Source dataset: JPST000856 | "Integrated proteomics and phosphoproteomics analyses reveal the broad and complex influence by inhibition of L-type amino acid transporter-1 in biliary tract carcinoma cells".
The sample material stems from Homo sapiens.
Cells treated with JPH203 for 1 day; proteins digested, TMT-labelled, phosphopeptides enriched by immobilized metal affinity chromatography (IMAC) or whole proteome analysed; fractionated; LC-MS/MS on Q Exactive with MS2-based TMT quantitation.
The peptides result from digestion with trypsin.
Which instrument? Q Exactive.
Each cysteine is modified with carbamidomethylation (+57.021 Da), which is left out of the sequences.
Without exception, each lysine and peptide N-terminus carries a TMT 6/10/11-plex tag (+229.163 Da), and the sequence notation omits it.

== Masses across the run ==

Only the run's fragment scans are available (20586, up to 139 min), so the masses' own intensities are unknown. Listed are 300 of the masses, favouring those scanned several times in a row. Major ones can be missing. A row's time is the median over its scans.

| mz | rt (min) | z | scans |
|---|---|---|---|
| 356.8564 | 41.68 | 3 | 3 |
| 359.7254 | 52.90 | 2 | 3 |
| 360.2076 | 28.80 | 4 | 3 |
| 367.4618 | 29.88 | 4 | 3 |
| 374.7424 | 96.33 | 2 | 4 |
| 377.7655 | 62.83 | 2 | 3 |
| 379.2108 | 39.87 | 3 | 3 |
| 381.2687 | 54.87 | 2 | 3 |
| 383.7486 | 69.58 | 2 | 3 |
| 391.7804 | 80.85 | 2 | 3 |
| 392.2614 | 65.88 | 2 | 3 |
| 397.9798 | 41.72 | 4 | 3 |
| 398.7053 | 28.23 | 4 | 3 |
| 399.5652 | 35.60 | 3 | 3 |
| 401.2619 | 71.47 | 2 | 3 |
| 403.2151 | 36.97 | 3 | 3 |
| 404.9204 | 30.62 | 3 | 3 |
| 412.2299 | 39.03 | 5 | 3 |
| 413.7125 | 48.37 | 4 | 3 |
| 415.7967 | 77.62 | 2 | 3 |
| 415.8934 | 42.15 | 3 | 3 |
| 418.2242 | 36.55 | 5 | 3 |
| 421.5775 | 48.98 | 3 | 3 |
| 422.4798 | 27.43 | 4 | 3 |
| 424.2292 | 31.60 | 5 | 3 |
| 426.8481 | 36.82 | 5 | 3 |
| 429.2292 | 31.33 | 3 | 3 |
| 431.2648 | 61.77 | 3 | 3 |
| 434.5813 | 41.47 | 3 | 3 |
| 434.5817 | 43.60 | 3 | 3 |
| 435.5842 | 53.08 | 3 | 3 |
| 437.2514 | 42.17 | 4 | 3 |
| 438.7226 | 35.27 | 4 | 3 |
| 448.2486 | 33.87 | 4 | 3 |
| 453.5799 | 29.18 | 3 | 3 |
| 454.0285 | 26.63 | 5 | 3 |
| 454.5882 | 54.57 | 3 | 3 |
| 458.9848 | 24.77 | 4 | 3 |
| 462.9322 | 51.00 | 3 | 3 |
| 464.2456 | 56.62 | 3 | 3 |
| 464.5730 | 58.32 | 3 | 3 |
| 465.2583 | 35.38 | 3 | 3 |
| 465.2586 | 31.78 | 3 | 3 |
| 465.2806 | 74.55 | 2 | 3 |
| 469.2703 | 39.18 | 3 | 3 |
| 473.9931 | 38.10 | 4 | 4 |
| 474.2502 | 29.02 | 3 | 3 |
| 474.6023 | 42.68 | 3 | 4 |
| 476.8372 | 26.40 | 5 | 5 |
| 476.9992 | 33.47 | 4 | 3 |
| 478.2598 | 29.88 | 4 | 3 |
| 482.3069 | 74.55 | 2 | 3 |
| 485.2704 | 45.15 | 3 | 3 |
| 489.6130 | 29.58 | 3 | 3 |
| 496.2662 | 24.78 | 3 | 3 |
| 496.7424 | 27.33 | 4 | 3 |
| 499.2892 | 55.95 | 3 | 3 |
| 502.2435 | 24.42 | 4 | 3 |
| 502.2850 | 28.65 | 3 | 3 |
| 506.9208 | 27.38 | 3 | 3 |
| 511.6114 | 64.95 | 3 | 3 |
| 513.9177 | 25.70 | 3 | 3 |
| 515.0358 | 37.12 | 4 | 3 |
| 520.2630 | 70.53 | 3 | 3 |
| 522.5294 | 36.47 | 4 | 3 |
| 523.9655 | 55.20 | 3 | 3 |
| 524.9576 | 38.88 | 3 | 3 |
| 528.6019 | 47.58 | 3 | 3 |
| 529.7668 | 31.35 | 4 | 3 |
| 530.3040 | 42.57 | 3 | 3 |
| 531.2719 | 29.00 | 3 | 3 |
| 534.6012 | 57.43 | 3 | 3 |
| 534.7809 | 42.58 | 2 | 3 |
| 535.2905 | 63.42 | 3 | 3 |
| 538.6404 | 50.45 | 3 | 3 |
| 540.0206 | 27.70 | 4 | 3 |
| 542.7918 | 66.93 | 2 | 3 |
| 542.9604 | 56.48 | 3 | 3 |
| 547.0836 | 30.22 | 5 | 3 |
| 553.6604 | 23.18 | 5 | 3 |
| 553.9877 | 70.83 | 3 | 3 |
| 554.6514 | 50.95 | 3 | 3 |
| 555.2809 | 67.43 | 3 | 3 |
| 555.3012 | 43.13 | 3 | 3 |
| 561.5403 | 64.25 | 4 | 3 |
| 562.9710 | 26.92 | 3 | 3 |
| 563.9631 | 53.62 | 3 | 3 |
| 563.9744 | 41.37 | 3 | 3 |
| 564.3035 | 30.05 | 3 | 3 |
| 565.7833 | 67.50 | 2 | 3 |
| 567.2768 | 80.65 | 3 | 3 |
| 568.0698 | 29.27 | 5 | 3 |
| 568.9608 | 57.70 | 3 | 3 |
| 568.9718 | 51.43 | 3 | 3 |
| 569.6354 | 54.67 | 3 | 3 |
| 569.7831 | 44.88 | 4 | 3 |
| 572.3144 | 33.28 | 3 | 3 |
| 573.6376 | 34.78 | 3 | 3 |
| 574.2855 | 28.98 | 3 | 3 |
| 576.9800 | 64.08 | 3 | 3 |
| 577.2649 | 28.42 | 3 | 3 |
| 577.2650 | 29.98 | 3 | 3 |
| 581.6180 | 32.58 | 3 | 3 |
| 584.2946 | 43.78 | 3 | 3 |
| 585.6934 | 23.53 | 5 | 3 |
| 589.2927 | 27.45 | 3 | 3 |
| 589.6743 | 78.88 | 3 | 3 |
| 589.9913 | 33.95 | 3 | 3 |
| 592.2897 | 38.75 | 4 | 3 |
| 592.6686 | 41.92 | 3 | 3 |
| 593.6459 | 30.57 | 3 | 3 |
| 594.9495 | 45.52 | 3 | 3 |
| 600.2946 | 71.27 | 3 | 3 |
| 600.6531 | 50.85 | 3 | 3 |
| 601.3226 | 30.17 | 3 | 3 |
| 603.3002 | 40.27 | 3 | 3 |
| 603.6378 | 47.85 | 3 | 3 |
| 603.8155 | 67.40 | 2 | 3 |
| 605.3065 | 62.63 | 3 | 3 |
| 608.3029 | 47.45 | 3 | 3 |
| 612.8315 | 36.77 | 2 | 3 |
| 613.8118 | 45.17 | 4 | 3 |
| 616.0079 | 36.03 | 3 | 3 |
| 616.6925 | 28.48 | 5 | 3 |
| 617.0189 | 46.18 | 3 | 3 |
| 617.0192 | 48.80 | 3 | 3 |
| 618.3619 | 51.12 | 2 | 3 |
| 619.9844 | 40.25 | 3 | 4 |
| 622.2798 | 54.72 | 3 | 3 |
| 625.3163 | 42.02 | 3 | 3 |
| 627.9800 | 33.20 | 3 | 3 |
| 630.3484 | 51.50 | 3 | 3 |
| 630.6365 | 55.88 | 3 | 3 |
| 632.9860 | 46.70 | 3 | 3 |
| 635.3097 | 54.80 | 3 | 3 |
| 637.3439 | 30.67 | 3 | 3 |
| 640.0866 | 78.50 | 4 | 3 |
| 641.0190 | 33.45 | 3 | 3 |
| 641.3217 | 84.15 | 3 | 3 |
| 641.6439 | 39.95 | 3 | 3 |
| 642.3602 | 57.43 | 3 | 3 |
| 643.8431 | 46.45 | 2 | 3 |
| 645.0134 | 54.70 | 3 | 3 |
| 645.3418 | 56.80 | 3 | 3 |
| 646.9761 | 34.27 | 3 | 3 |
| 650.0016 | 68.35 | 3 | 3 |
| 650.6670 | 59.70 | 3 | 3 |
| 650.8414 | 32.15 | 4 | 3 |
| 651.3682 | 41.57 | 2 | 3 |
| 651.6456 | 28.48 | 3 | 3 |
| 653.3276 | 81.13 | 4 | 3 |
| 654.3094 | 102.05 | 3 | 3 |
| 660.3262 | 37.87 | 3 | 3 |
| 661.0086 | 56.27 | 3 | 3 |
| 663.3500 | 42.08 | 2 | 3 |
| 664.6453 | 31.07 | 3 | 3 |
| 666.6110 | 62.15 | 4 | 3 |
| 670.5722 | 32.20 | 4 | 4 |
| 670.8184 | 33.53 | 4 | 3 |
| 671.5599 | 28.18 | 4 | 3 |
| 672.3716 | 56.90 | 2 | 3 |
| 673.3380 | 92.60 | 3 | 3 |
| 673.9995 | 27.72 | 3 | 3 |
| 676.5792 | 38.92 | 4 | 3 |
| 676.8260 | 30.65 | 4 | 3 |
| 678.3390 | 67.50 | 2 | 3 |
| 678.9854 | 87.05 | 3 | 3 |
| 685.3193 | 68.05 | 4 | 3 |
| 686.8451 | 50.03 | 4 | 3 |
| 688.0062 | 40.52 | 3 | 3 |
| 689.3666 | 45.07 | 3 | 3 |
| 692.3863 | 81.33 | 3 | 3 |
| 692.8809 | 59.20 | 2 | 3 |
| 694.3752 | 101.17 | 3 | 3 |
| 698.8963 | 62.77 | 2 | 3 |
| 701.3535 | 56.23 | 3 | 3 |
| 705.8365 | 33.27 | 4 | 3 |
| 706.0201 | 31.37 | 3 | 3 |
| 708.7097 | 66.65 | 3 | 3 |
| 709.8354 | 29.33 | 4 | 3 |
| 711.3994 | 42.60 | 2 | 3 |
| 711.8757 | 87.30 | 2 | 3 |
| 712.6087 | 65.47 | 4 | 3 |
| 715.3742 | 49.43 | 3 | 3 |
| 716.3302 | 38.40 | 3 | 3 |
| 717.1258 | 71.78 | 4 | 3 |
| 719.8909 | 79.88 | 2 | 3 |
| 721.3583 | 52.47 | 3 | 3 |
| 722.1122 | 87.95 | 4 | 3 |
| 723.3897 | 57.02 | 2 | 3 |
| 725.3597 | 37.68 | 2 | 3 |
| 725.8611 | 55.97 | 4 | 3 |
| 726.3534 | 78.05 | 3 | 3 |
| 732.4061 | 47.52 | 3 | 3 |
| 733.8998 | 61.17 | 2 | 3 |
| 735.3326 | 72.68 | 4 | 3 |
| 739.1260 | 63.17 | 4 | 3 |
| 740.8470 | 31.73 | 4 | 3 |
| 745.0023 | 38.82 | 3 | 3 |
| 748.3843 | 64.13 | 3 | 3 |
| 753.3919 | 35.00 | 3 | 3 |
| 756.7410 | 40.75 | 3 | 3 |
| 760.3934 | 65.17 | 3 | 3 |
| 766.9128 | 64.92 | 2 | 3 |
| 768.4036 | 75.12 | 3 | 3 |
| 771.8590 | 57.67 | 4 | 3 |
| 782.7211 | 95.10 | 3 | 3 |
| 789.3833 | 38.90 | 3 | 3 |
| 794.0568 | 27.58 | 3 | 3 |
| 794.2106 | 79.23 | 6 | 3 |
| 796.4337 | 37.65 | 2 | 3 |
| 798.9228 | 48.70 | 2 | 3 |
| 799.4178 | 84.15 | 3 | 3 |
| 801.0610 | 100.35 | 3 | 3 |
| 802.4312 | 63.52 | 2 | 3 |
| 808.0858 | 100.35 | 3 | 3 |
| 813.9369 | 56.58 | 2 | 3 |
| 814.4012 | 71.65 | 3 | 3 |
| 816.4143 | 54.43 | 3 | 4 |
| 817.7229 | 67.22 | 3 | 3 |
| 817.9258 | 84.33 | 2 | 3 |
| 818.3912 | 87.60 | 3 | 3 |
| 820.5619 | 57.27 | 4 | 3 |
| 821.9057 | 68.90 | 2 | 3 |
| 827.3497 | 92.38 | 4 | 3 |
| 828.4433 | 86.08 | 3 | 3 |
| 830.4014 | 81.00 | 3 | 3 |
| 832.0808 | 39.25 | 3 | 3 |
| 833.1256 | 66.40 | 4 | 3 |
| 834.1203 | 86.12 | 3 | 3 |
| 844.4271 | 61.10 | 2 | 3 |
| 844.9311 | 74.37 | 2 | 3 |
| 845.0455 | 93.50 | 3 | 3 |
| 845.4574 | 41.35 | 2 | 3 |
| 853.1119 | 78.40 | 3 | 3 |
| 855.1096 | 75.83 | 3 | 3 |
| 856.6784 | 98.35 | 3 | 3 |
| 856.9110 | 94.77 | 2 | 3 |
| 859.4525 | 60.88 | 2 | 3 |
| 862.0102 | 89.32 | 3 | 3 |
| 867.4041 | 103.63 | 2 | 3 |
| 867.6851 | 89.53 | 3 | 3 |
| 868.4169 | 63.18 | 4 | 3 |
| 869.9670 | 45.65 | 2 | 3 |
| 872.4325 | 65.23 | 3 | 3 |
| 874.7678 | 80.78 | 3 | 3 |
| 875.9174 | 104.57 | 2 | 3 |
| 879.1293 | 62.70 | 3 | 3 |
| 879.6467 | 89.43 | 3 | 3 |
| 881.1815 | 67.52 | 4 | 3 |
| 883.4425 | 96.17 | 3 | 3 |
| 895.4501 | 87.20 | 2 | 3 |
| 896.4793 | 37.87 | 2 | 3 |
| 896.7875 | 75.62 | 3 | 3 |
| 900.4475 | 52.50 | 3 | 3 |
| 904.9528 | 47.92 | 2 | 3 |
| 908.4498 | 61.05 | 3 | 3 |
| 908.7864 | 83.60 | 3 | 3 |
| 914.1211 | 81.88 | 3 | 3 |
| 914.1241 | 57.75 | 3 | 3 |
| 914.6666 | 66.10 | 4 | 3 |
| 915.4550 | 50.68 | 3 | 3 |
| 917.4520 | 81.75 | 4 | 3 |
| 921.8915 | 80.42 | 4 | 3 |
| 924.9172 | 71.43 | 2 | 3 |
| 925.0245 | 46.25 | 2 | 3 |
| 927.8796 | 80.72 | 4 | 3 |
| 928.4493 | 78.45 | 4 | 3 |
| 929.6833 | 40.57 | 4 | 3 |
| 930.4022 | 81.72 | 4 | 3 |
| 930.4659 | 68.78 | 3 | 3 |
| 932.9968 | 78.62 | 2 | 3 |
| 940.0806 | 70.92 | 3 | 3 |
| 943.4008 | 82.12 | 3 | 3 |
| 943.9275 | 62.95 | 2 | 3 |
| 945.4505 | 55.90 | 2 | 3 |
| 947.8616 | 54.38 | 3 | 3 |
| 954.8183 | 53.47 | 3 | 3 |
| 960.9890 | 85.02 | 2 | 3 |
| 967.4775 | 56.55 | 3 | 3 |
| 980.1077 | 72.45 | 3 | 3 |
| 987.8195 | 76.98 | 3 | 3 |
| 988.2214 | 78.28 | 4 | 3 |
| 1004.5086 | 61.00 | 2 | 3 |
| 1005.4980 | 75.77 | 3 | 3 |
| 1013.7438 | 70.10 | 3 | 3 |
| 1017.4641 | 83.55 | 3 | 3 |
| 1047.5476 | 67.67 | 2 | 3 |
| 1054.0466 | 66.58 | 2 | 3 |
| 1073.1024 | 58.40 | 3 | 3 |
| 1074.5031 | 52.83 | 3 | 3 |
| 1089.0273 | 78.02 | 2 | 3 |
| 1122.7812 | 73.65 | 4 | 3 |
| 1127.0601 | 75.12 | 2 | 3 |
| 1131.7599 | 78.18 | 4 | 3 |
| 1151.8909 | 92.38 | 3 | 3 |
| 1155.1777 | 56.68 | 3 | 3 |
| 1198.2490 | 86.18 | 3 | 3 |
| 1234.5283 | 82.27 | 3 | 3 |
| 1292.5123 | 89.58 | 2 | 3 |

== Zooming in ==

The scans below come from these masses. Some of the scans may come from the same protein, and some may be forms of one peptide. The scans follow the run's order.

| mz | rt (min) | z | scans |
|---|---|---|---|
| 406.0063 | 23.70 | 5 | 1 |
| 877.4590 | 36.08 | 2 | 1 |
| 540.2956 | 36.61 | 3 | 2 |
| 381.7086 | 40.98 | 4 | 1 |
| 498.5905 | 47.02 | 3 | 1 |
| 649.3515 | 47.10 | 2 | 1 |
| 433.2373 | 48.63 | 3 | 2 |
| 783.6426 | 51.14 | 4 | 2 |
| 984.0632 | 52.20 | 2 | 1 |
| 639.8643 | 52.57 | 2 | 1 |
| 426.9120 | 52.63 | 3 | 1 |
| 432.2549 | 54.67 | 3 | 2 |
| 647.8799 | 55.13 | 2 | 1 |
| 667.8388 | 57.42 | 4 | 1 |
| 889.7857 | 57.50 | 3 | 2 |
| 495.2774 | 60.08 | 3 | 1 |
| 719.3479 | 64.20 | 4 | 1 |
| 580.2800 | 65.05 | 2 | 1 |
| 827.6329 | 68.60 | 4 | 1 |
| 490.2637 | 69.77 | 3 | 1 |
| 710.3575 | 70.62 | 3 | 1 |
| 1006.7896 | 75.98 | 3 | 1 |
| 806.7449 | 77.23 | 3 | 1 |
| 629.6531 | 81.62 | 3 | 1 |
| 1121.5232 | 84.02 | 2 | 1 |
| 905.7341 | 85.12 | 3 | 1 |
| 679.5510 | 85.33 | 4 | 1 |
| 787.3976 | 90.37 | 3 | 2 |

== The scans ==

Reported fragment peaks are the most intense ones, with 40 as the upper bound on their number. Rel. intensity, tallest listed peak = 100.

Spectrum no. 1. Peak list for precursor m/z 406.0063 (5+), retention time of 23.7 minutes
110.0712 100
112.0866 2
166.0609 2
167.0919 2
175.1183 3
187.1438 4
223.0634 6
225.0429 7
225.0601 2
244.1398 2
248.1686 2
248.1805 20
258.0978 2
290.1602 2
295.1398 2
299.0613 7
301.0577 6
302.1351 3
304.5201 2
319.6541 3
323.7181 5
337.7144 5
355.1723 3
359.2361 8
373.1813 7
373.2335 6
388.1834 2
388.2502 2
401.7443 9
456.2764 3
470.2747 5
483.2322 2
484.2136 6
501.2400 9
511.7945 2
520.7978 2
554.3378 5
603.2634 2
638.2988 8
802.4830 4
Peptide: no reliable match

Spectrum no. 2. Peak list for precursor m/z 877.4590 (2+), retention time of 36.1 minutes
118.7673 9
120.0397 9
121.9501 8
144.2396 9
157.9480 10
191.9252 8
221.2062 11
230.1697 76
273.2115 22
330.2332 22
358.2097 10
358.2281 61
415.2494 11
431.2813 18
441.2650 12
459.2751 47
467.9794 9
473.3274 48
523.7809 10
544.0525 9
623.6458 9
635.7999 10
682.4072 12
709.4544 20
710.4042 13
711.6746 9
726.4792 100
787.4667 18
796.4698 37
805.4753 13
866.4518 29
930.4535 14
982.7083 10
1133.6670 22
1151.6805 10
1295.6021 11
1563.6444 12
Peptide: QTPM(+15.99)ASS(+79.97)PRPK
P(correct): 0.85
Close rivals: another sequence or form (0.15)
Source protein: Heterochromatin protein 1-binding protein 3 (HP1BP3, Q5SSJ5)
Peak labels: 473.33 -> y2 | 726.48 -> y4 | 358.23 -> b1 | 459.28 -> b2 | 709.45 -> y4-NH3 | 441.27 -> b2-H2O | 710.40 -> b5-CH4SO | 930.45 -> b7-H3PO4 | 330.23 -> a1 | 431.28 -> a2 | 230.17 -> intact tag

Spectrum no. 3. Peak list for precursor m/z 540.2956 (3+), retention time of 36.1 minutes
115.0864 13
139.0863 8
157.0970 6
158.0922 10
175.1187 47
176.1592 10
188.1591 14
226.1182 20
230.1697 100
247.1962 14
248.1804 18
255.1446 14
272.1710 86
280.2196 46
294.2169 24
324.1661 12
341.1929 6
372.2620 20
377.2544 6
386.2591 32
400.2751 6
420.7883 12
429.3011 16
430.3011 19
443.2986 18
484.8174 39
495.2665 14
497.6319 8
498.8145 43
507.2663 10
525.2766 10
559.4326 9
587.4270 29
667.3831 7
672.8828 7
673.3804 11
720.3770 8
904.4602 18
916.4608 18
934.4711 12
Peptide: KPSPQPSS(+79.97)PR
P(correct): 0.98
Source protein: Cyclin-K (CCNK, O75909)
Peak labels: 175.12 -> y1 | 272.17 -> y2 | 587.43 -> b1 | 294.22 -> b1++ | 386.26 -> b3++ | 498.81 -> b5++ | 158.09 -> y1-NH3 | 255.14 -> y2-NH3 | 341.19 -> y3-H3PO4 | 525.28 -> y5-H3PO4 | 934.47 -> y9-H3PO4 | 377.25 -> b3-H2O++ | 559.43 -> a1 | 226.12 -> internal PQ | 230.17 -> intact tag

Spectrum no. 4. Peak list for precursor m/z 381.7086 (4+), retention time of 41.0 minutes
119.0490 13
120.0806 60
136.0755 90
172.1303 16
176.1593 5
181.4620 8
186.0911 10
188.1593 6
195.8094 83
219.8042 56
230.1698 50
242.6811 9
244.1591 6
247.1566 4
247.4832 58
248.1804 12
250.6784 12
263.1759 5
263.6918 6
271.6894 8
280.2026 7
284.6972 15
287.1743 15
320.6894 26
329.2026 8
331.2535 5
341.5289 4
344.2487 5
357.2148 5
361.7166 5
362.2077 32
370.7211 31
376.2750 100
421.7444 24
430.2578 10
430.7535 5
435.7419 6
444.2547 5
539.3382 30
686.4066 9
Peptide: RRDT(+79.97)FYK
P(correct): 0.99
Source protein: MICOS complex subunit MIC25 (CHCHD6, Q9BRQ6)
Peak labels: 376.28 -> y1 | 539.34 -> y2 | 686.41 -> y3 | 271.69 -> b2++ | 181.46 -> b2+++ | 329.20 -> b3++ | 219.80 -> b3+++ | 263.18 -> b2-NH3++ | 320.69 -> b3-NH3++ | 370.72 -> b4-H3PO4++ | 444.25 -> b5-H3PO4++ | 357.21 -> p-H3PO4++++ | 120.08 -> immonium F | 136.08 -> immonium Y | 230.17 -> intact tag

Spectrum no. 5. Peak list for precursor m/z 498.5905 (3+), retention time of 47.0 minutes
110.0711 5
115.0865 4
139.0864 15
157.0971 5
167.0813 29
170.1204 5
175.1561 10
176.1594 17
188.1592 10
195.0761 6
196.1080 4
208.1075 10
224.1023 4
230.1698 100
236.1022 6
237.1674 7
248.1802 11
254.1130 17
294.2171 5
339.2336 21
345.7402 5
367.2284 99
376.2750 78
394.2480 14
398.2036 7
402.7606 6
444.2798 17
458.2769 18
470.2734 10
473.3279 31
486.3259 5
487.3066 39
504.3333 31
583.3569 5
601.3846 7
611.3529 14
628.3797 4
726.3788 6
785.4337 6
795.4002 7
Peptide: HMLDS(+79.97)PQK
P(correct): 0.99
Source protein: SMC5-SMC6 complex localization factor protein 2 (SLF2, Q8IX21)
Peak labels: 376.28 -> y1 | 504.33 -> y2 | 601.38 -> y3 | 367.23 -> b1 | 611.35 -> b3 | 726.38 -> b4 | 486.33 -> y2-H2O | 487.31 -> y2-NH3 | 785.43 -> y5-H3PO4 | 795.40 -> b5-H3PO4 | 398.20 -> b5-H3PO4++ | 339.23 -> a1 | 470.27 -> a2 | 583.36 -> a3 | 110.07 -> immonium H | 230.17 -> intact tag

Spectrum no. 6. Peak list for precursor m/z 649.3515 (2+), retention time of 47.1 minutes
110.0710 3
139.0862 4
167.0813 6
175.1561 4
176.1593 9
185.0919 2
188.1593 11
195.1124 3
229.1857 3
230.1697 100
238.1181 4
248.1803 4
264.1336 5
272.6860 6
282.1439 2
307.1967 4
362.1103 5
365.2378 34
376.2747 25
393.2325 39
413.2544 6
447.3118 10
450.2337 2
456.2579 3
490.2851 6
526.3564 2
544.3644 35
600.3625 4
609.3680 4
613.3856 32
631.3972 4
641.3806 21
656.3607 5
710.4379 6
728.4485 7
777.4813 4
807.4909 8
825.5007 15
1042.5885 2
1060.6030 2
Peptide: YPPS(+79.97)PAK
P(correct): 0.99
Source protein: Aldehyde dehydrogenase, dimeric NADP-preferring (ALDH3A1, P30838)
Peak labels: 376.27 -> y1 | 447.31 -> y2 | 544.36 -> y3 | 393.23 -> b1 | 490.29 -> b2 | 526.36 -> y3-H2O | 613.39 -> y4-H3PO4 | 307.20 -> y4-H3PO4++ | 710.44 -> y5-H3PO4 | 807.49 -> y6-H3PO4 | 656.36 -> b4-H3PO4 | 365.24 -> a1 | 600.36 -> p-H3PO4++ | 195.11 -> internal PP | 362.11 -> internal PPS(+79.97) | 230.17 -> intact tag

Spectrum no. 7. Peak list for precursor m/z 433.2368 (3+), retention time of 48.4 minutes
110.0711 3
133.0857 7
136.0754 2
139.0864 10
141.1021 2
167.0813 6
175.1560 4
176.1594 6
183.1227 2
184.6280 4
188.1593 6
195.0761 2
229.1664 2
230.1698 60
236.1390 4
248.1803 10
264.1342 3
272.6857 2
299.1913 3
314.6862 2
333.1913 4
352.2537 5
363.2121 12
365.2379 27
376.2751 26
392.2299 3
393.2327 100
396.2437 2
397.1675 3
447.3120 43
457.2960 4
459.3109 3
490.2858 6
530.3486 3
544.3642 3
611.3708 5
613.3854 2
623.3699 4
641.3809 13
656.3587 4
Same neutral mass as scan 6, in a different charge state. Recurring here: scan 6's b1, b2, y1, y2 and y3.
Peptide: YPPS(+79.97)PAK
P(correct): 0.99
Source protein: Aldehyde dehydrogenase, dimeric NADP-preferring (ALDH3A1, P30838)
Peak labels: 376.28 -> y1 | 447.31 -> y2 | 544.36 -> y3 | 272.69 -> y3++ | 393.23 -> b1 | 490.29 -> b2 | 613.39 -> y4-H3PO4 | 656.36 -> b4-H3PO4 | 365.24 -> a1 | 136.08 -> immonium Y | 230.17 -> intact tag

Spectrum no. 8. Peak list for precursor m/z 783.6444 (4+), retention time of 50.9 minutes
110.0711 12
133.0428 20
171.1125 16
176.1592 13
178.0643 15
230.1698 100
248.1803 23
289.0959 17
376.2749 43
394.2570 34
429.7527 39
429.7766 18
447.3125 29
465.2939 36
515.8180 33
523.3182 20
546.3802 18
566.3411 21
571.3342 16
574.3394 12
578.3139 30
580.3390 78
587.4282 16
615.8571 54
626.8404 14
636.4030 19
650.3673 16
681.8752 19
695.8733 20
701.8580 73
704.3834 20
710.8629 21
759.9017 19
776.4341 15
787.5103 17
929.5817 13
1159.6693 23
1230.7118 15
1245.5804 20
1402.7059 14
Peptide: KAEAATEACQLPTSSGDAGRES(+79.97)K
P(correct): 0.90
Source protein: DCN1-like protein 3 (DCUN1D3, Q8IWE4)
Peak labels: 376.27 -> y1 | 587.43 -> b1 | 787.51 -> b3 | 394.26 -> b3++ | 429.78 -> b4++ | 929.58 -> b5 | 465.29 -> b5++ | 515.82 -> b6++ | 1159.67 -> b7 | 580.34 -> b7++ | 1230.71 -> b8 | 615.86 -> b8++ | 695.87 -> b9++ | 759.90 -> b10++ | 574.34 -> y3-H3PO4 | 429.75 -> y6-H3PO4++ | 1402.71 -> y12-H3PO4 | 701.86 -> y12-H3PO4++ | 571.33 -> b7-H2O++ | 289.10 -> internal CQ | 133.04 -> immonium C(cam) | 230.17 -> intact tag

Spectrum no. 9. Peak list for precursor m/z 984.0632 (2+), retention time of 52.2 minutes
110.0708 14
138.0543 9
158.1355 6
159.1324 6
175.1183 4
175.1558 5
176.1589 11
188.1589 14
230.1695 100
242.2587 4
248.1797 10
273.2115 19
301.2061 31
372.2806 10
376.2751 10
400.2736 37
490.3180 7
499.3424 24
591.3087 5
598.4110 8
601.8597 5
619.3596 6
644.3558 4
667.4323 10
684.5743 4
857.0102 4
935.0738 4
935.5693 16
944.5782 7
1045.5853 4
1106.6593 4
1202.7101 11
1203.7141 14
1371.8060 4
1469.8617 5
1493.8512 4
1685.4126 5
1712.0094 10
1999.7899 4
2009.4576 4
Peptide: AVVVS(+79.97)PKEENK
P(correct): 0.99
Source protein: Cyclin-K (CCNK, O75909)
Peak labels: 376.28 -> y1 | 490.32 -> y2 | 619.36 -> y3 | 1202.71 -> y6 | 601.86 -> y6++ | 301.21 -> b1 | 400.27 -> b2 | 499.34 -> b3 | 598.41 -> b4 | 1469.86 -> y9-H3PO4 | 667.43 -> b5-H3PO4 | 273.21 -> a1 | 372.28 -> a2 | 935.07 -> p-H3PO4++ | 230.17 -> intact tag | 1203.71 -> y6 13C

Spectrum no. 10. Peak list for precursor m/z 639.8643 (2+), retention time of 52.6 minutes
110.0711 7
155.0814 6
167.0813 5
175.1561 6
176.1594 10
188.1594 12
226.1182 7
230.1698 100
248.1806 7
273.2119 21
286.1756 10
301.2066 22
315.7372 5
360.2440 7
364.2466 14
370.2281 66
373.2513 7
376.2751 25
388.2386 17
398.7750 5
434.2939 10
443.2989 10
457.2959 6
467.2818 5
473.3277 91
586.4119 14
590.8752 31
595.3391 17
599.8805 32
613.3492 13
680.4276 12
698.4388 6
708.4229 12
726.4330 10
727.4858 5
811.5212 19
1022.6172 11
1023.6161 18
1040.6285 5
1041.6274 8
Peptide: AGS(+79.97)PALPK
P(correct): 0.85
Close rivals: AS(+79.97)GPALPK (0.10)
These differ by one swap of neighbours.
Source protein: BarH-like 1 homeobox protein (BARHL1, Q9BZE3)
Peak labels under the best match: 376.28 -> y1 | 473.33 -> y2 | 586.41 -> y3 | 301.21 -> b1 | 595.34 -> b5-H3PO4 | 708.42 -> b6-H3PO4 | 273.21 -> a1 | 590.88 -> p-H3PO4++ | 230.17 -> intact tag

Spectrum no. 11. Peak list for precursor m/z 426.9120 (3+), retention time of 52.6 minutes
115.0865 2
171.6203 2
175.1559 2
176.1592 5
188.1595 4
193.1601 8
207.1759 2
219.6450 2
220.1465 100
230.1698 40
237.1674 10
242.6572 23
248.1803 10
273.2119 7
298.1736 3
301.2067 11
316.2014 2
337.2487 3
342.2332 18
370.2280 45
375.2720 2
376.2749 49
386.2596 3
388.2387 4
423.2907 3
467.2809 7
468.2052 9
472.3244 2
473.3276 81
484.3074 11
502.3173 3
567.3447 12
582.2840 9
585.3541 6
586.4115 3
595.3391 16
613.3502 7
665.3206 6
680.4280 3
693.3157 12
Same neutral mass as scan 10, at another charge and at about the same time. Recurring here: that scan's b1, y1, y2 and y3.
Peptide: AGS(+79.97)PALPK
P(correct): 0.90
Close rivals: AS(+79.97)GPALPK (0.05)
These differ by one swap of neighbours.
Source protein: BarH-like 1 homeobox protein (BARHL1, Q9BZE3)
Peak labels under the best match: 376.27 -> y1 | 473.33 -> y2 | 237.17 -> y2++ | 586.41 -> y3 | 301.21 -> b1 | 693.32 -> b5 | 595.34 -> b5-H3PO4 | 273.21 -> a1 | 665.32 -> a5 | 230.17 -> intact tag

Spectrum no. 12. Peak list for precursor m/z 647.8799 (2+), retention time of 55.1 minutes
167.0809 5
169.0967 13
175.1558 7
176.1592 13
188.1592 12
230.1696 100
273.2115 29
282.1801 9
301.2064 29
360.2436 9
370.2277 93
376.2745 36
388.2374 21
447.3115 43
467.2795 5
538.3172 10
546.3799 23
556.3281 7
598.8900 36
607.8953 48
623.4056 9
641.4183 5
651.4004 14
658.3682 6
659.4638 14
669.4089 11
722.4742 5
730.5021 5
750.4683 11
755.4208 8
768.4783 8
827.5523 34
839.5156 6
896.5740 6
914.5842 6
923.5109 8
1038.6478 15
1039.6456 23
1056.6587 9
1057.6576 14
Peptide: AS(+79.97)PALVAK
P(correct): 0.99
Source protein: Signal transducing adapter molecule 1 (STAM, Q92783)
Peak labels: 376.27 -> y1 | 447.31 -> y2 | 546.38 -> y3 | 659.46 -> y4 | 730.50 -> y5 | 827.55 -> y6 | 301.21 -> b1 | 896.57 -> y7-H3PO4 | 370.23 -> b2-H3PO4 | 467.28 -> b3-H3PO4 | 538.32 -> b4-H3PO4 | 651.40 -> b5-H3PO4 | 750.47 -> b6-H3PO4 | 273.21 -> a1 | 598.89 -> p-H3PO4++ | 169.10 -> internal PA | 282.18 -> internal PAL | 230.17 -> intact tag

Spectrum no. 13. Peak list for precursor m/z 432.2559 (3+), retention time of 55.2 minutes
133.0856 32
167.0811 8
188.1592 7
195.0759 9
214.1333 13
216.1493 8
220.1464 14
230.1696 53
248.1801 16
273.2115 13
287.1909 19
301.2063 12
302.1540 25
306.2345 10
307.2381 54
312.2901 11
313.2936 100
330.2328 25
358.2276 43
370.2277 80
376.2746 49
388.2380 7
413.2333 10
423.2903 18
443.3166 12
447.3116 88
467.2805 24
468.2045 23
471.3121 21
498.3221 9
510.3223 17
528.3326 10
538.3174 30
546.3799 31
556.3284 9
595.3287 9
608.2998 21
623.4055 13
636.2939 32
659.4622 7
Same neutral mass as scan 12, at another charge and at about the same time. Shared peaks include that scan's b1, y1, y2, y3 and y4.
Peptide: AS(+79.97)PALVAK
P(correct): 0.99
Source protein: Signal transducing adapter molecule 1 (STAM, Q92783)
Peak labels: 376.27 -> y1 | 447.31 -> y2 | 546.38 -> y3 | 659.46 -> y4 | 330.23 -> y4++ | 301.21 -> b1 | 468.20 -> b2 | 636.29 -> b4 | 370.23 -> b2-H3PO4 | 467.28 -> b3-H3PO4 | 538.32 -> b4-H3PO4 | 273.21 -> a1 | 608.30 -> a4 | 230.17 -> intact tag

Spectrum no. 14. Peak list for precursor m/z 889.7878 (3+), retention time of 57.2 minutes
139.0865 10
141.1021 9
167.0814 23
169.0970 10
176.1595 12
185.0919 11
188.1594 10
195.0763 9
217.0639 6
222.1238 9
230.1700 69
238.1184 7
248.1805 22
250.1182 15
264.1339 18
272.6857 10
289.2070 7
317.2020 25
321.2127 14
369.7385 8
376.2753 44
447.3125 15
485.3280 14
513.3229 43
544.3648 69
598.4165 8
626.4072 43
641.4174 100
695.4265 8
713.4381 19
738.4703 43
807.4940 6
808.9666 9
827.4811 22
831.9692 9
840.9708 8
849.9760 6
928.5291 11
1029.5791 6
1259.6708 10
Peptide: SPVLSNTTTEPASTM(+15.99)S(+79.97)PPPAK
P(correct): 0.80
Close rivals: another sequence or form (0.20)
Source protein: Ubiquitin carboxyl-terminal hydrolase 36 (USP36, Q9P275), if the peptide is right
Peak labels: 376.28 -> y1 | 447.31 -> y2 | 544.36 -> y3 | 272.69 -> y3++ | 641.42 -> y4 | 321.21 -> y4++ | 738.47 -> y5 | 369.74 -> y5++ | 317.20 -> b1 | 513.32 -> b3 | 626.41 -> b4 | 713.44 -> b5 | 827.48 -> b6 | 928.53 -> b7 | 1029.58 -> b8 | 1259.67 -> b10 | 807.49 -> y6-H3PO4 | 695.43 -> b5-H2O | 289.21 -> a1 | 485.33 -> a3 | 141.10 -> internal PA-CO | 169.10 -> internal PA | 230.17 -> intact tag

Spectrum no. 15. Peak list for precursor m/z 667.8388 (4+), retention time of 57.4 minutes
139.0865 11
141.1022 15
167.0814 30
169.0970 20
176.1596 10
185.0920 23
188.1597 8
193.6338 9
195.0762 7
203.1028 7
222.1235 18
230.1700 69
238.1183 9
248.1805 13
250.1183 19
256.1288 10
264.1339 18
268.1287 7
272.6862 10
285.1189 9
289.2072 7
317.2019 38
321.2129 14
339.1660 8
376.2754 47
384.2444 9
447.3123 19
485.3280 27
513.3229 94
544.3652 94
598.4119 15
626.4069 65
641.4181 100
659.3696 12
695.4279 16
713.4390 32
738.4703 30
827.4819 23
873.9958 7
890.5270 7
Peptide: SPVLSNTTTEPASTM(+15.99)S(+79.97)PPPAK with an M+1 precursor
P(correct): 0.50
Close rivals: SPVLSNT(+79.97)TTEPASTM(+15.99)SPPPAK with an M+1 precursor (0.15); SPVLSNTT(+79.97)TEPASTM(+15.99)SPPPAK with an M+1 precursor (0.10); SPVLSNTTTEPAS(+79.97)TM(+15.99)SPPPAK with an M+1 precursor (0.10); another sequence or form (0.15)
Positional isomers that this scan does not fully resolve.
Source protein: Ubiquitin carboxyl-terminal hydrolase 36 (USP36, Q9P275)
Peak labels under the best match: 376.28 -> y1 | 447.31 -> y2 | 544.37 -> y3 | 272.69 -> y3++ | 641.42 -> y4 | 321.21 -> y4++ | 738.47 -> y5 | 317.20 -> b1 | 513.32 -> b3 | 626.41 -> b4 | 713.44 -> b5 | 827.48 -> b6 | 695.43 -> b5-H2O | 289.21 -> a1 | 485.33 -> a3 | 598.41 -> a4 | 141.10 -> internal PA-CO | 169.10 -> internal PA | 185.09 -> internal TT-H2O | 203.10 -> internal TT | 238.12 -> internal PAS-H2O | 256.13 -> internal PAS | 230.17 -> intact tag

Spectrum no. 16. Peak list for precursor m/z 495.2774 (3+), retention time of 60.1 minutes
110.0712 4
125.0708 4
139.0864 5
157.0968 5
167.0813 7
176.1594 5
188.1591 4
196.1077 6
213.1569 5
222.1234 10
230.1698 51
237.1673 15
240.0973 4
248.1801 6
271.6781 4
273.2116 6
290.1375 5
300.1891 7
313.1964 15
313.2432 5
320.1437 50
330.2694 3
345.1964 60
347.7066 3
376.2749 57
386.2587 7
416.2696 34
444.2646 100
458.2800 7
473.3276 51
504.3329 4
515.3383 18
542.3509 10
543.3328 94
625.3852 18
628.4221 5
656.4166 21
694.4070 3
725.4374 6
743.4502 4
Peptide: DVVLSTS(+79.97)PK
P(correct): 0.98
Source protein: Ubiquitin carboxyl-terminal hydrolase 36 (USP36, Q9P275)
Peak labels: 376.27 -> y1 | 473.33 -> y2 | 237.17 -> y2++ | 345.20 -> b1 | 444.26 -> b2 | 543.33 -> b3 | 656.42 -> b4 | 743.45 -> b5 | 542.35 -> y3-H3PO4 | 271.68 -> y3-H3PO4++ | 725.44 -> b5-H2O | 416.27 -> a2 | 515.34 -> a3 | 628.42 -> a4 | 300.19 -> internal VLS | 230.17 -> intact tag

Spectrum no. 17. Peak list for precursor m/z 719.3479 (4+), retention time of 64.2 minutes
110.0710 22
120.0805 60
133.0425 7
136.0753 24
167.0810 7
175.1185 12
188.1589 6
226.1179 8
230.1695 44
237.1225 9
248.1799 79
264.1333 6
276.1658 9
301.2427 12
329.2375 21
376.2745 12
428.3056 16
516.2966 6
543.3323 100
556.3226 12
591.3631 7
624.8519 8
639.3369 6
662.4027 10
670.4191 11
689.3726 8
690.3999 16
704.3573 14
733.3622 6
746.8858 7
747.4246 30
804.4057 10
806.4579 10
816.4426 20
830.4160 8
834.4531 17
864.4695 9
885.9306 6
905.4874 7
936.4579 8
Peptide: no reliable match

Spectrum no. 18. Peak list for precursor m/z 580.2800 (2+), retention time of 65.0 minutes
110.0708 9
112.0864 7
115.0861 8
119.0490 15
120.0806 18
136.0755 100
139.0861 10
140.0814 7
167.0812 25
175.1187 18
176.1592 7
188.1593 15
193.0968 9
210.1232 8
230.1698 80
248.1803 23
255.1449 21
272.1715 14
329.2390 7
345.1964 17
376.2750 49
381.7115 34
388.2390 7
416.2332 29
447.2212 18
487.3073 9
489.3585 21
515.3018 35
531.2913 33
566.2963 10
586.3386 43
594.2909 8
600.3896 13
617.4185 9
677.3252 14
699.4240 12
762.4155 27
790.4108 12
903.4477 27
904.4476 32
Peptide: GCFT(+79.97)LPR
P(correct): 0.99
Source protein: Segment polarity protein dishevelled homolog DVL-3 (DVL3, Q92997)
Peak labels: 175.12 -> y1 | 272.17 -> y2 | 447.22 -> b2 | 594.29 -> b3 | 255.14 -> y2-NH3 | 677.33 -> b4-H3PO4 | 790.41 -> b5-H3PO4 | 566.30 -> a3 | 531.29 -> p-H3PO4++ | 112.09 -> immonium R-NH3 | 120.08 -> immonium F | 230.17 -> intact tag

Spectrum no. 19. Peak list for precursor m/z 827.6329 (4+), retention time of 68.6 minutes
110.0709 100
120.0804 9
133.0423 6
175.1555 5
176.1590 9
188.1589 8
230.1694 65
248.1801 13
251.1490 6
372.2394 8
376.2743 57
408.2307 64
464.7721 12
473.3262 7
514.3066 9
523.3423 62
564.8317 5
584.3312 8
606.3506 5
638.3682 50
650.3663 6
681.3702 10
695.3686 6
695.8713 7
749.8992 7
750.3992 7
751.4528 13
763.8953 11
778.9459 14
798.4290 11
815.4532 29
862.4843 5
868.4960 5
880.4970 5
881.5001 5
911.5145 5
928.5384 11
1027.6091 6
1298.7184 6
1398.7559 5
Peptide: RNTVDLVTTCHIHS(+79.97)S(+79.97)SDDEIDFK
P(correct): 0.35
Close rivals: RNTVDLVTTCHIHS(+79.97)SS(+79.97)DDEIDFK (0.35); RNTVDLVTTCHIHSS(+79.97)S(+79.97)DDEIDFK (0.25)
Positional isomers that this scan does not fully resolve.
Source protein: Serine/threonine-protein phosphatase 6 regulatory subunit 3 (PPP6R3, Q5H9R7)
Peak labels under the best match: 376.27 -> y1 | 523.34 -> y2 | 638.37 -> y3 | 751.45 -> y4 | 880.50 -> y5 | 815.45 -> b5 | 408.23 -> b5++ | 928.54 -> b6 | 464.77 -> b6++ | 1027.61 -> b7 | 514.31 -> b7++ | 564.83 -> b8++ | 695.37 -> b10++ | 763.90 -> b11++ | 862.48 -> y5-H2O | 584.33 -> b3-NH3 | 798.43 -> b5-NH3 | 911.51 -> b6-NH3 | 606.35 -> b9-H2O++ | 251.15 -> internal HI | 110.07 -> immonium H | 120.08 -> immonium F | 133.04 -> immonium C(cam) | 230.17 -> intact tag | 695.87 -> b10++ 13C | 881.50 -> y5 13C

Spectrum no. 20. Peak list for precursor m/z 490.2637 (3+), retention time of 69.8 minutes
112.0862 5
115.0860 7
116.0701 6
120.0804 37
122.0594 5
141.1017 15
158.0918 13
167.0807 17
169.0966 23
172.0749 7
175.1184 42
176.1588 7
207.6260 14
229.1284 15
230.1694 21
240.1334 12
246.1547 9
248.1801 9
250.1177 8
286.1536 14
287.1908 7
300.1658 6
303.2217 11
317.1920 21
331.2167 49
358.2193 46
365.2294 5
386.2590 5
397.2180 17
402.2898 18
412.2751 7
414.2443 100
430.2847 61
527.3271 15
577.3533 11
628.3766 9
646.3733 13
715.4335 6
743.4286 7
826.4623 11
Peptide: TVFS(+79.97)PTLPAAR
P(correct): 0.99
Source protein: Zinc finger CCCH-type antiviral protein 1 (ZC3HAV1, Q7Z2W4)
Peak labels: 175.12 -> y1 | 246.15 -> y2 | 317.19 -> y3 | 414.24 -> y4 | 207.63 -> y4++ | 527.33 -> y5 | 628.38 -> y6 | 331.22 -> b1 | 430.28 -> b2 | 577.35 -> b3 | 158.09 -> y1-NH3 | 229.13 -> y2-NH3 | 300.17 -> y3-NH3 | 397.22 -> y4-NH3 | 412.28 -> b2-H2O | 646.37 -> b4-H3PO4 | 743.43 -> b5-H3PO4 | 303.22 -> a1 | 402.29 -> a2 | 141.10 -> internal PA-CO | 169.10 -> internal PA | 240.13 -> internal PAA | 112.09 -> immonium R-NH3 | 120.08 -> immonium F | 230.17 -> intact tag

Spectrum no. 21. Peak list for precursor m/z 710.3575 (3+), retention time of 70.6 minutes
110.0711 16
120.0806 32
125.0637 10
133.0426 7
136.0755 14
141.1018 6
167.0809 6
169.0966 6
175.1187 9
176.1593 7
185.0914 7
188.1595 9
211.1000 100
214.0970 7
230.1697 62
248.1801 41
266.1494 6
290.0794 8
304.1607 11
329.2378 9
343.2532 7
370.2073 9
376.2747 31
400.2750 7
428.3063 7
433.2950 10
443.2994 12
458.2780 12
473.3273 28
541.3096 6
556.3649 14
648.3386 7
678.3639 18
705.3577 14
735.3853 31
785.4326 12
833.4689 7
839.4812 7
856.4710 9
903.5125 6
Peptide: no reliable match

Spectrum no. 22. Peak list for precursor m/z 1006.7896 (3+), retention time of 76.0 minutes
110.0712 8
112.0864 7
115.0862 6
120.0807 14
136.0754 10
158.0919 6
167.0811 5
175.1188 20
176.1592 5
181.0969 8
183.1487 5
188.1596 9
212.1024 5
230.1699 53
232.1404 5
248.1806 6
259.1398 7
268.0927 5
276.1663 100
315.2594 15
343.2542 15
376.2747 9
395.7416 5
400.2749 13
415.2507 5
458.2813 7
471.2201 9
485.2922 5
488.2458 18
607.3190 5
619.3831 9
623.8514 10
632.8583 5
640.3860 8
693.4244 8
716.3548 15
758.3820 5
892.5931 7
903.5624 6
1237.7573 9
Peptide: LGPGRPLPTFPTS(+79.97)ECTS(+79.97)DVEPDTR
P(correct): 0.15
Close rivals: LGPGRPLPT(+79.97)FPTSECTS(+79.97)DVEPDTR (0.10); LGPGRPLPTFPT(+79.97)SECTS(+79.97)DVEPDTR (0.10); LGPGRPLPTFPTS(+79.97)ECT(+79.97)SDVEPDTR (0.10); another sequence or form (0.55)
Positional isomers that this scan does not fully resolve.
Source protein: ATP-dependent RNA helicase DDX54 (DDX54, Q8TDD1), if the peptide is right
Peak labels under the best match: 175.12 -> y1 | 276.17 -> y2 | 488.25 -> y4 | 716.35 -> y6 | 343.25 -> b1 | 400.27 -> b2 | 158.09 -> y1-NH3 | 259.14 -> y2-NH3 | 471.22 -> y4-NH3 | 693.42 -> b5-NH3 | 395.74 -> b6-NH3++ | 903.56 -> b7-NH3 | 315.26 -> a1 | 212.10 -> internal GPG | 112.09 -> immonium R-NH3 | 120.08 -> immonium F | 230.17 -> intact tag

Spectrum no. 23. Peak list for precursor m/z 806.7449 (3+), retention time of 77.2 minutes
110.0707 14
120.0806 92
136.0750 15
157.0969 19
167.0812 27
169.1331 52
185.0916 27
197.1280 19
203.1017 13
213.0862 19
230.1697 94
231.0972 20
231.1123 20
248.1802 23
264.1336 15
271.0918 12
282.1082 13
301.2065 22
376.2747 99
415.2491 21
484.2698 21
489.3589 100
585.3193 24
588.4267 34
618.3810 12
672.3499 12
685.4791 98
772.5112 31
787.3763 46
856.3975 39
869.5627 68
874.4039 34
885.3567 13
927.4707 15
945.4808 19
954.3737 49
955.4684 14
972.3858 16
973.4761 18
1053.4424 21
Peptide: ANS(+79.97)TSDSVFTETPSPVLK
P(correct): 0.80
Close rivals: ANST(+79.97)SDSVFTETPSPVLK (0.10); ANSTS(+79.97)DSVFTETPSPVLK (0.05)
Positional isomers that this scan does not fully resolve.
Source protein: Cdc42 effector protein 3 (CDC42EP3, Q9UKI2)
Peak labels under the best match: 376.27 -> y1 | 489.36 -> y2 | 588.43 -> y3 | 685.48 -> y4 | 772.51 -> y5 | 869.56 -> y6 | 301.21 -> b1 | 415.25 -> b2 | 885.36 -> b6 | 972.39 -> b7 | 484.27 -> b3-H3PO4 | 585.32 -> b4-H3PO4 | 672.35 -> b5-H3PO4 | 787.38 -> b6-H3PO4 | 874.40 -> b7-H3PO4 | 954.37 -> b7-H2O | 973.48 -> b8-H3PO4 | 1053.44 -> b8-H2O | 157.10 -> internal PS-CO | 167.08 -> internal PS-H2O | 169.13 -> internal PV-CO | 185.09 -> internal PS | 197.13 -> internal PV | 203.10 -> internal TE-CO | 213.09 -> internal TE-H2O | 231.10 -> internal TE | 120.08 -> immonium F | 230.17 -> intact tag

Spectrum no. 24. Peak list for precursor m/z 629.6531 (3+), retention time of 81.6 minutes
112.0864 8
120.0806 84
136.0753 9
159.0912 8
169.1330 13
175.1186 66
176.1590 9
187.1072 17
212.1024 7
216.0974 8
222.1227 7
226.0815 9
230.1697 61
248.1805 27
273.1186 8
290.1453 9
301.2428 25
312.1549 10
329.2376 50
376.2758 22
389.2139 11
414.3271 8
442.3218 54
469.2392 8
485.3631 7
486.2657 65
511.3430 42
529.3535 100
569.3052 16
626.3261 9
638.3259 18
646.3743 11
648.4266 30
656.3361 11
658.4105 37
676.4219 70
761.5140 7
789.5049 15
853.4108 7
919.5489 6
Peptide: VISFIENTST(+79.97)PVDR
P(correct): 0.90
Close rivals: VISFIENTS(+79.97)TPVDR (0.10)
Positional isomers that this scan does not fully resolve.
Source protein: TBC1 domain family member 23 (TBC1D23, Q9NUY8)
Peak labels under the best match: 175.12 -> y1 | 290.15 -> y2 | 389.21 -> y3 | 486.27 -> y4 | 329.24 -> b1 | 442.32 -> b2 | 529.35 -> b3 | 676.42 -> b4 | 789.50 -> b5 | 273.12 -> y2-NH3 | 469.24 -> y4-NH3 | 569.31 -> y5-H3PO4 | 656.34 -> y6-H3PO4 | 511.34 -> b3-H2O | 658.41 -> b4-H2O | 301.24 -> a1 | 414.33 -> a2 | 648.43 -> a4 | 761.51 -> a5 | 216.10 -> internal NT | 312.15 -> internal PVD | 112.09 -> immonium R-NH3 | 120.08 -> immonium F | 230.17 -> intact tag

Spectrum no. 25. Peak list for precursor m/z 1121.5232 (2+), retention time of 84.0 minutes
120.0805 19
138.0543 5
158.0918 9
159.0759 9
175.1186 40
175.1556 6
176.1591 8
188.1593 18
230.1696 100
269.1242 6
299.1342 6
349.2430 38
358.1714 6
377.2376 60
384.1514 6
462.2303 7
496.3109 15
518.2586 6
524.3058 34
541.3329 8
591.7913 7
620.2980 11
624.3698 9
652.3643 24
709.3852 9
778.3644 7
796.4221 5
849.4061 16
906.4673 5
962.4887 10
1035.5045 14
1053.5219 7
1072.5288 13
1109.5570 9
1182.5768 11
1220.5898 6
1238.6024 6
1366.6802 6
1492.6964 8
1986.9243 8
Peptide: FFQGS(+79.97)QEFLASASASAER
P(correct): 0.99
Source protein: Zinc finger CCCH-type antiviral protein 1 (ZC3HAV1, Q7Z2W4)
Peak labels: 175.12 -> y1 | 462.23 -> y4 | 620.30 -> y6 | 778.36 -> y8 | 849.41 -> y9 | 962.49 -> y10 | 1109.56 -> y11 | 1238.60 -> y12 | 377.24 -> b1 | 524.31 -> b2 | 652.36 -> b3 | 709.39 -> b4 | 158.09 -> y1-NH3 | 358.17 -> y3-NH3 | 1220.59 -> y12-H2O | 1492.70 -> y15-H3PO4 | 906.47 -> b6-H3PO4 | 1035.50 -> b7-H3PO4 | 1182.58 -> b8-H3PO4 | 349.24 -> a1 | 496.31 -> a2 | 624.37 -> a3 | 1072.53 -> p-H3PO4++ | 159.08 -> internal AS | 518.26 -> internal QEFL | 120.08 -> immonium F | 230.17 -> intact tag

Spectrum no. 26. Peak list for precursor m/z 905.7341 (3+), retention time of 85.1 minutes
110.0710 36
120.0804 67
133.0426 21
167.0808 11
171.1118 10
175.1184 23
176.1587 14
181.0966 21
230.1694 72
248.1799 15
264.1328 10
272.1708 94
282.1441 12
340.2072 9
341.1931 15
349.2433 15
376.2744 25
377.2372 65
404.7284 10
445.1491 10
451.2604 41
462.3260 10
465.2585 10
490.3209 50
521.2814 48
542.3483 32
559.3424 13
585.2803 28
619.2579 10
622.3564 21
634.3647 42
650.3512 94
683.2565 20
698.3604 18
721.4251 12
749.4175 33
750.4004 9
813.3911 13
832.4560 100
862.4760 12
Peptide: FICVT(+79.97)PTTCSNTIDLPM(+15.99)S(+79.97)PR
P(correct): 0.95
Source protein: Signal transducer and activator of transcription 3 (STAT3, P40763)
Peak labels: 175.12 -> y1 | 272.17 -> y2 | 683.26 -> y5 | 377.24 -> b1 | 490.32 -> b2 | 650.35 -> b3 | 749.42 -> b4 | 341.19 -> y3-H3PO4 | 585.28 -> y5-H3PO4 | 619.26 -> y5-CH4SO | 698.36 -> y6-H3PO4 | 813.39 -> y7-H3PO4 | 832.46 -> b5-H3PO4 | 349.24 -> a1 | 462.33 -> a2 | 622.36 -> a3 | 721.43 -> a4 | 120.08 -> immonium F | 133.04 -> immonium C(cam) | 230.17 -> intact tag

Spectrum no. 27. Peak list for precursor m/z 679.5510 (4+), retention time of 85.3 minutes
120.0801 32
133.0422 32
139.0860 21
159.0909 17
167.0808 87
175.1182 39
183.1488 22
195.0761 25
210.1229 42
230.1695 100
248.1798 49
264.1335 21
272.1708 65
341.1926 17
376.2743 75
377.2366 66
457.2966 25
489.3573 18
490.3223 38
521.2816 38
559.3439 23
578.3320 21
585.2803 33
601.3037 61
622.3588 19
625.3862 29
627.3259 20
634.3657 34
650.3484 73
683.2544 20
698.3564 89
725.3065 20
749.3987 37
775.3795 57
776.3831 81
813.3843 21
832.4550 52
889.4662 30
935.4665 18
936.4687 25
The same neutral mass as scan 26, at another charge and at about the same time. Shared peaks include scan 26's b1, b2, b3, y1, y2 and y5.
Peptide: FICVT(+79.97)PTTCSNTIDLPM(+15.99)S(+79.97)PR
P(correct): 0.90
Source protein: Signal transducer and activator of transcription 3 (STAT3, P40763)
Peak labels: 175.12 -> y1 | 272.17 -> y2 | 683.25 -> y5 | 377.24 -> b1 | 490.32 -> b2 | 650.35 -> b3 | 341.19 -> y3-H3PO4 | 585.28 -> y5-H3PO4 | 698.36 -> y6-H3PO4 | 813.38 -> y7-H3PO4 | 832.46 -> b5-H3PO4 | 622.36 -> a3 | 120.08 -> immonium F | 133.04 -> immonium C(cam) | 230.17 -> intact tag

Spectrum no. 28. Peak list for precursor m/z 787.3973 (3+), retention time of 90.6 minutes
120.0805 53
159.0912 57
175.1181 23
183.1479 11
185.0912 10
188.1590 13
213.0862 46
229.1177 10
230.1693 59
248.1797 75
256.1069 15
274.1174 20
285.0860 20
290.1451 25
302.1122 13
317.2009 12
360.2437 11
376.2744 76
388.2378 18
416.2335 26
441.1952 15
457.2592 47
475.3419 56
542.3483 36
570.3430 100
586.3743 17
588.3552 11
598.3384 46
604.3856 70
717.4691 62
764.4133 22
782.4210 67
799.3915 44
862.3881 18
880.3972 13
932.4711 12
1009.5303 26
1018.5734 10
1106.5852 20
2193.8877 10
Peptide: GELS(+79.97)PSFLNPPLPPSIDDR
P(correct): 0.90
Source protein: Microtubule-associated protein 1A (MAP1A, P78559)
Peak labels: 175.12 -> y1 | 290.15 -> y2 | 799.39 -> y7 | 1009.53 -> y9 | 1106.59 -> y10 | 416.23 -> b2 | 880.40 -> b6 | 598.34 -> b4-H3PO4 | 782.42 -> b6-H3PO4 | 862.39 -> b6-H2O | 388.24 -> a2 | 120.08 -> immonium F | 230.17 -> intact tag

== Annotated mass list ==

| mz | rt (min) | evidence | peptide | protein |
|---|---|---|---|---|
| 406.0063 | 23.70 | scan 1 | unknown | - |
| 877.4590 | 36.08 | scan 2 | QTPM(+15.99)ASS(+79.97)PRPK | HP1BP3 |
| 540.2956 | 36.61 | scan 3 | KPSPQPSS(+79.97)PR | CCNK |
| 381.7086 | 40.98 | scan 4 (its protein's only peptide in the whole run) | RRDT(+79.97)FYK | CHCHD6 (rests on one peptide) |
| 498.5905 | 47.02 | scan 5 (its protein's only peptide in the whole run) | HMLDS(+79.97)PQK | SLF2 (rests on one peptide) |
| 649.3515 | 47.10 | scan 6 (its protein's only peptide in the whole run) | YPPS(+79.97)PAK | ALDH3A1 (rests on one peptide) |
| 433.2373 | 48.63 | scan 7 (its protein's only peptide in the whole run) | YPPS(+79.97)PAK | ALDH3A1 (rests on one peptide) |
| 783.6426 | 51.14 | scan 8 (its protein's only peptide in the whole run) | KAEAATEACQLPTSSGDAGRES(+79.97)K | DCUN1D3 (rests on one peptide) |
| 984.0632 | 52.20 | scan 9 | AVVVS(+79.97)PKEENK | CCNK |
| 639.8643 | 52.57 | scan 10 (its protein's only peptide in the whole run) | AGS(+79.97)PALPK | BARHL1 (rests on one peptide) |
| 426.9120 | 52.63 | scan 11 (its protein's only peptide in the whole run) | AGS(+79.97)PALPK | BARHL1 (rests on one peptide) |
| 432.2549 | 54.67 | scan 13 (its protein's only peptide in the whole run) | AS(+79.97)PALVAK | STAM (rests on one peptide) |
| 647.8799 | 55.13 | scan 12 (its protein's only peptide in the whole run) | AS(+79.97)PALVAK | STAM (rests on one peptide) |
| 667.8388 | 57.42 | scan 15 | SPVLSNTTTEPASTM(+15.99)S(+79.97)PPPAK with an M+1 precursor (site uncertain) | USP36 |
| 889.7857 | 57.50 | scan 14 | SPVLSNTTTEPASTM(+15.99)S(+79.97)PPPAK (uncertain) | USP36, if the peptide is right |
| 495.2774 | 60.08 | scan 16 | DVVLSTS(+79.97)PK | USP36 |
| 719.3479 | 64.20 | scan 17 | unknown | - |
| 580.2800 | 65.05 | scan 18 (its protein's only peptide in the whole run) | GCFT(+79.97)LPR | DVL3 (rests on one peptide) |
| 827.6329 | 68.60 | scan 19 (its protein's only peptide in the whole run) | RNTVDLVTTCHIHS(+79.97)S(+79.97)SDDEIDFK (site uncertain) | PPP6R3 (rests on one peptide) |
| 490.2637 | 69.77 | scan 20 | TVFS(+79.97)PTLPAAR | ZC3HAV1 |
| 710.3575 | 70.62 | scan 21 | unknown | - |
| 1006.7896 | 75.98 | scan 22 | LGPGRPLPTFPTS(+79.97)ECTS(+79.97)DVEPDTR (only a guess) | DDX54, if the peptide is right |
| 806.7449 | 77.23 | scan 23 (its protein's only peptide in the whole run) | ANS(+79.97)TSDSVFTETPSPVLK (site uncertain) | CDC42EP3 (rests on one peptide) |
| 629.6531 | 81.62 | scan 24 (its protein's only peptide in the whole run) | VISFIENTST(+79.97)PVDR (site uncertain) | TBC1D23 (rests on one peptide) |
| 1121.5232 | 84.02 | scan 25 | FFQGS(+79.97)QEFLASASASAER | ZC3HAV1 |
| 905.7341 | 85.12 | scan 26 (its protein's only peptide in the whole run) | FICVT(+79.97)PTTCSNTIDLPM(+15.99)S(+79.97)PR | STAT3 (rests on one peptide) |
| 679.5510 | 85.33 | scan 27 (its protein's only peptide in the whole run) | FICVT(+79.97)PTTCSNTIDLPM(+15.99)S(+79.97)PR | STAT3 (rests on one peptide) |
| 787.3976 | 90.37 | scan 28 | GELS(+79.97)PSFLNPPLPPSIDDR | MAP1A |

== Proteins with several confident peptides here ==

- Scans 3 and 9: 2 peptides of Cyclin-K (CCNK, O75909). These scans cover residues 322-331 and 336-346 of its 580 residues.
- Scans 15 and 16: 2 peptides of Ubiquitin carboxyl-terminal hydrolase 36 (USP36, Q9P275). These scans cover residues 576-584 and 667-687 of its 1123 residues. Scan 14 may belong here too.
- Scans 20 and 25: 2 peptides of Zinc finger CCCH-type antiviral protein 1 (ZC3HAV1, Q7Z2W4). These scans cover residues 253-270 and 375-385 of its 902 residues.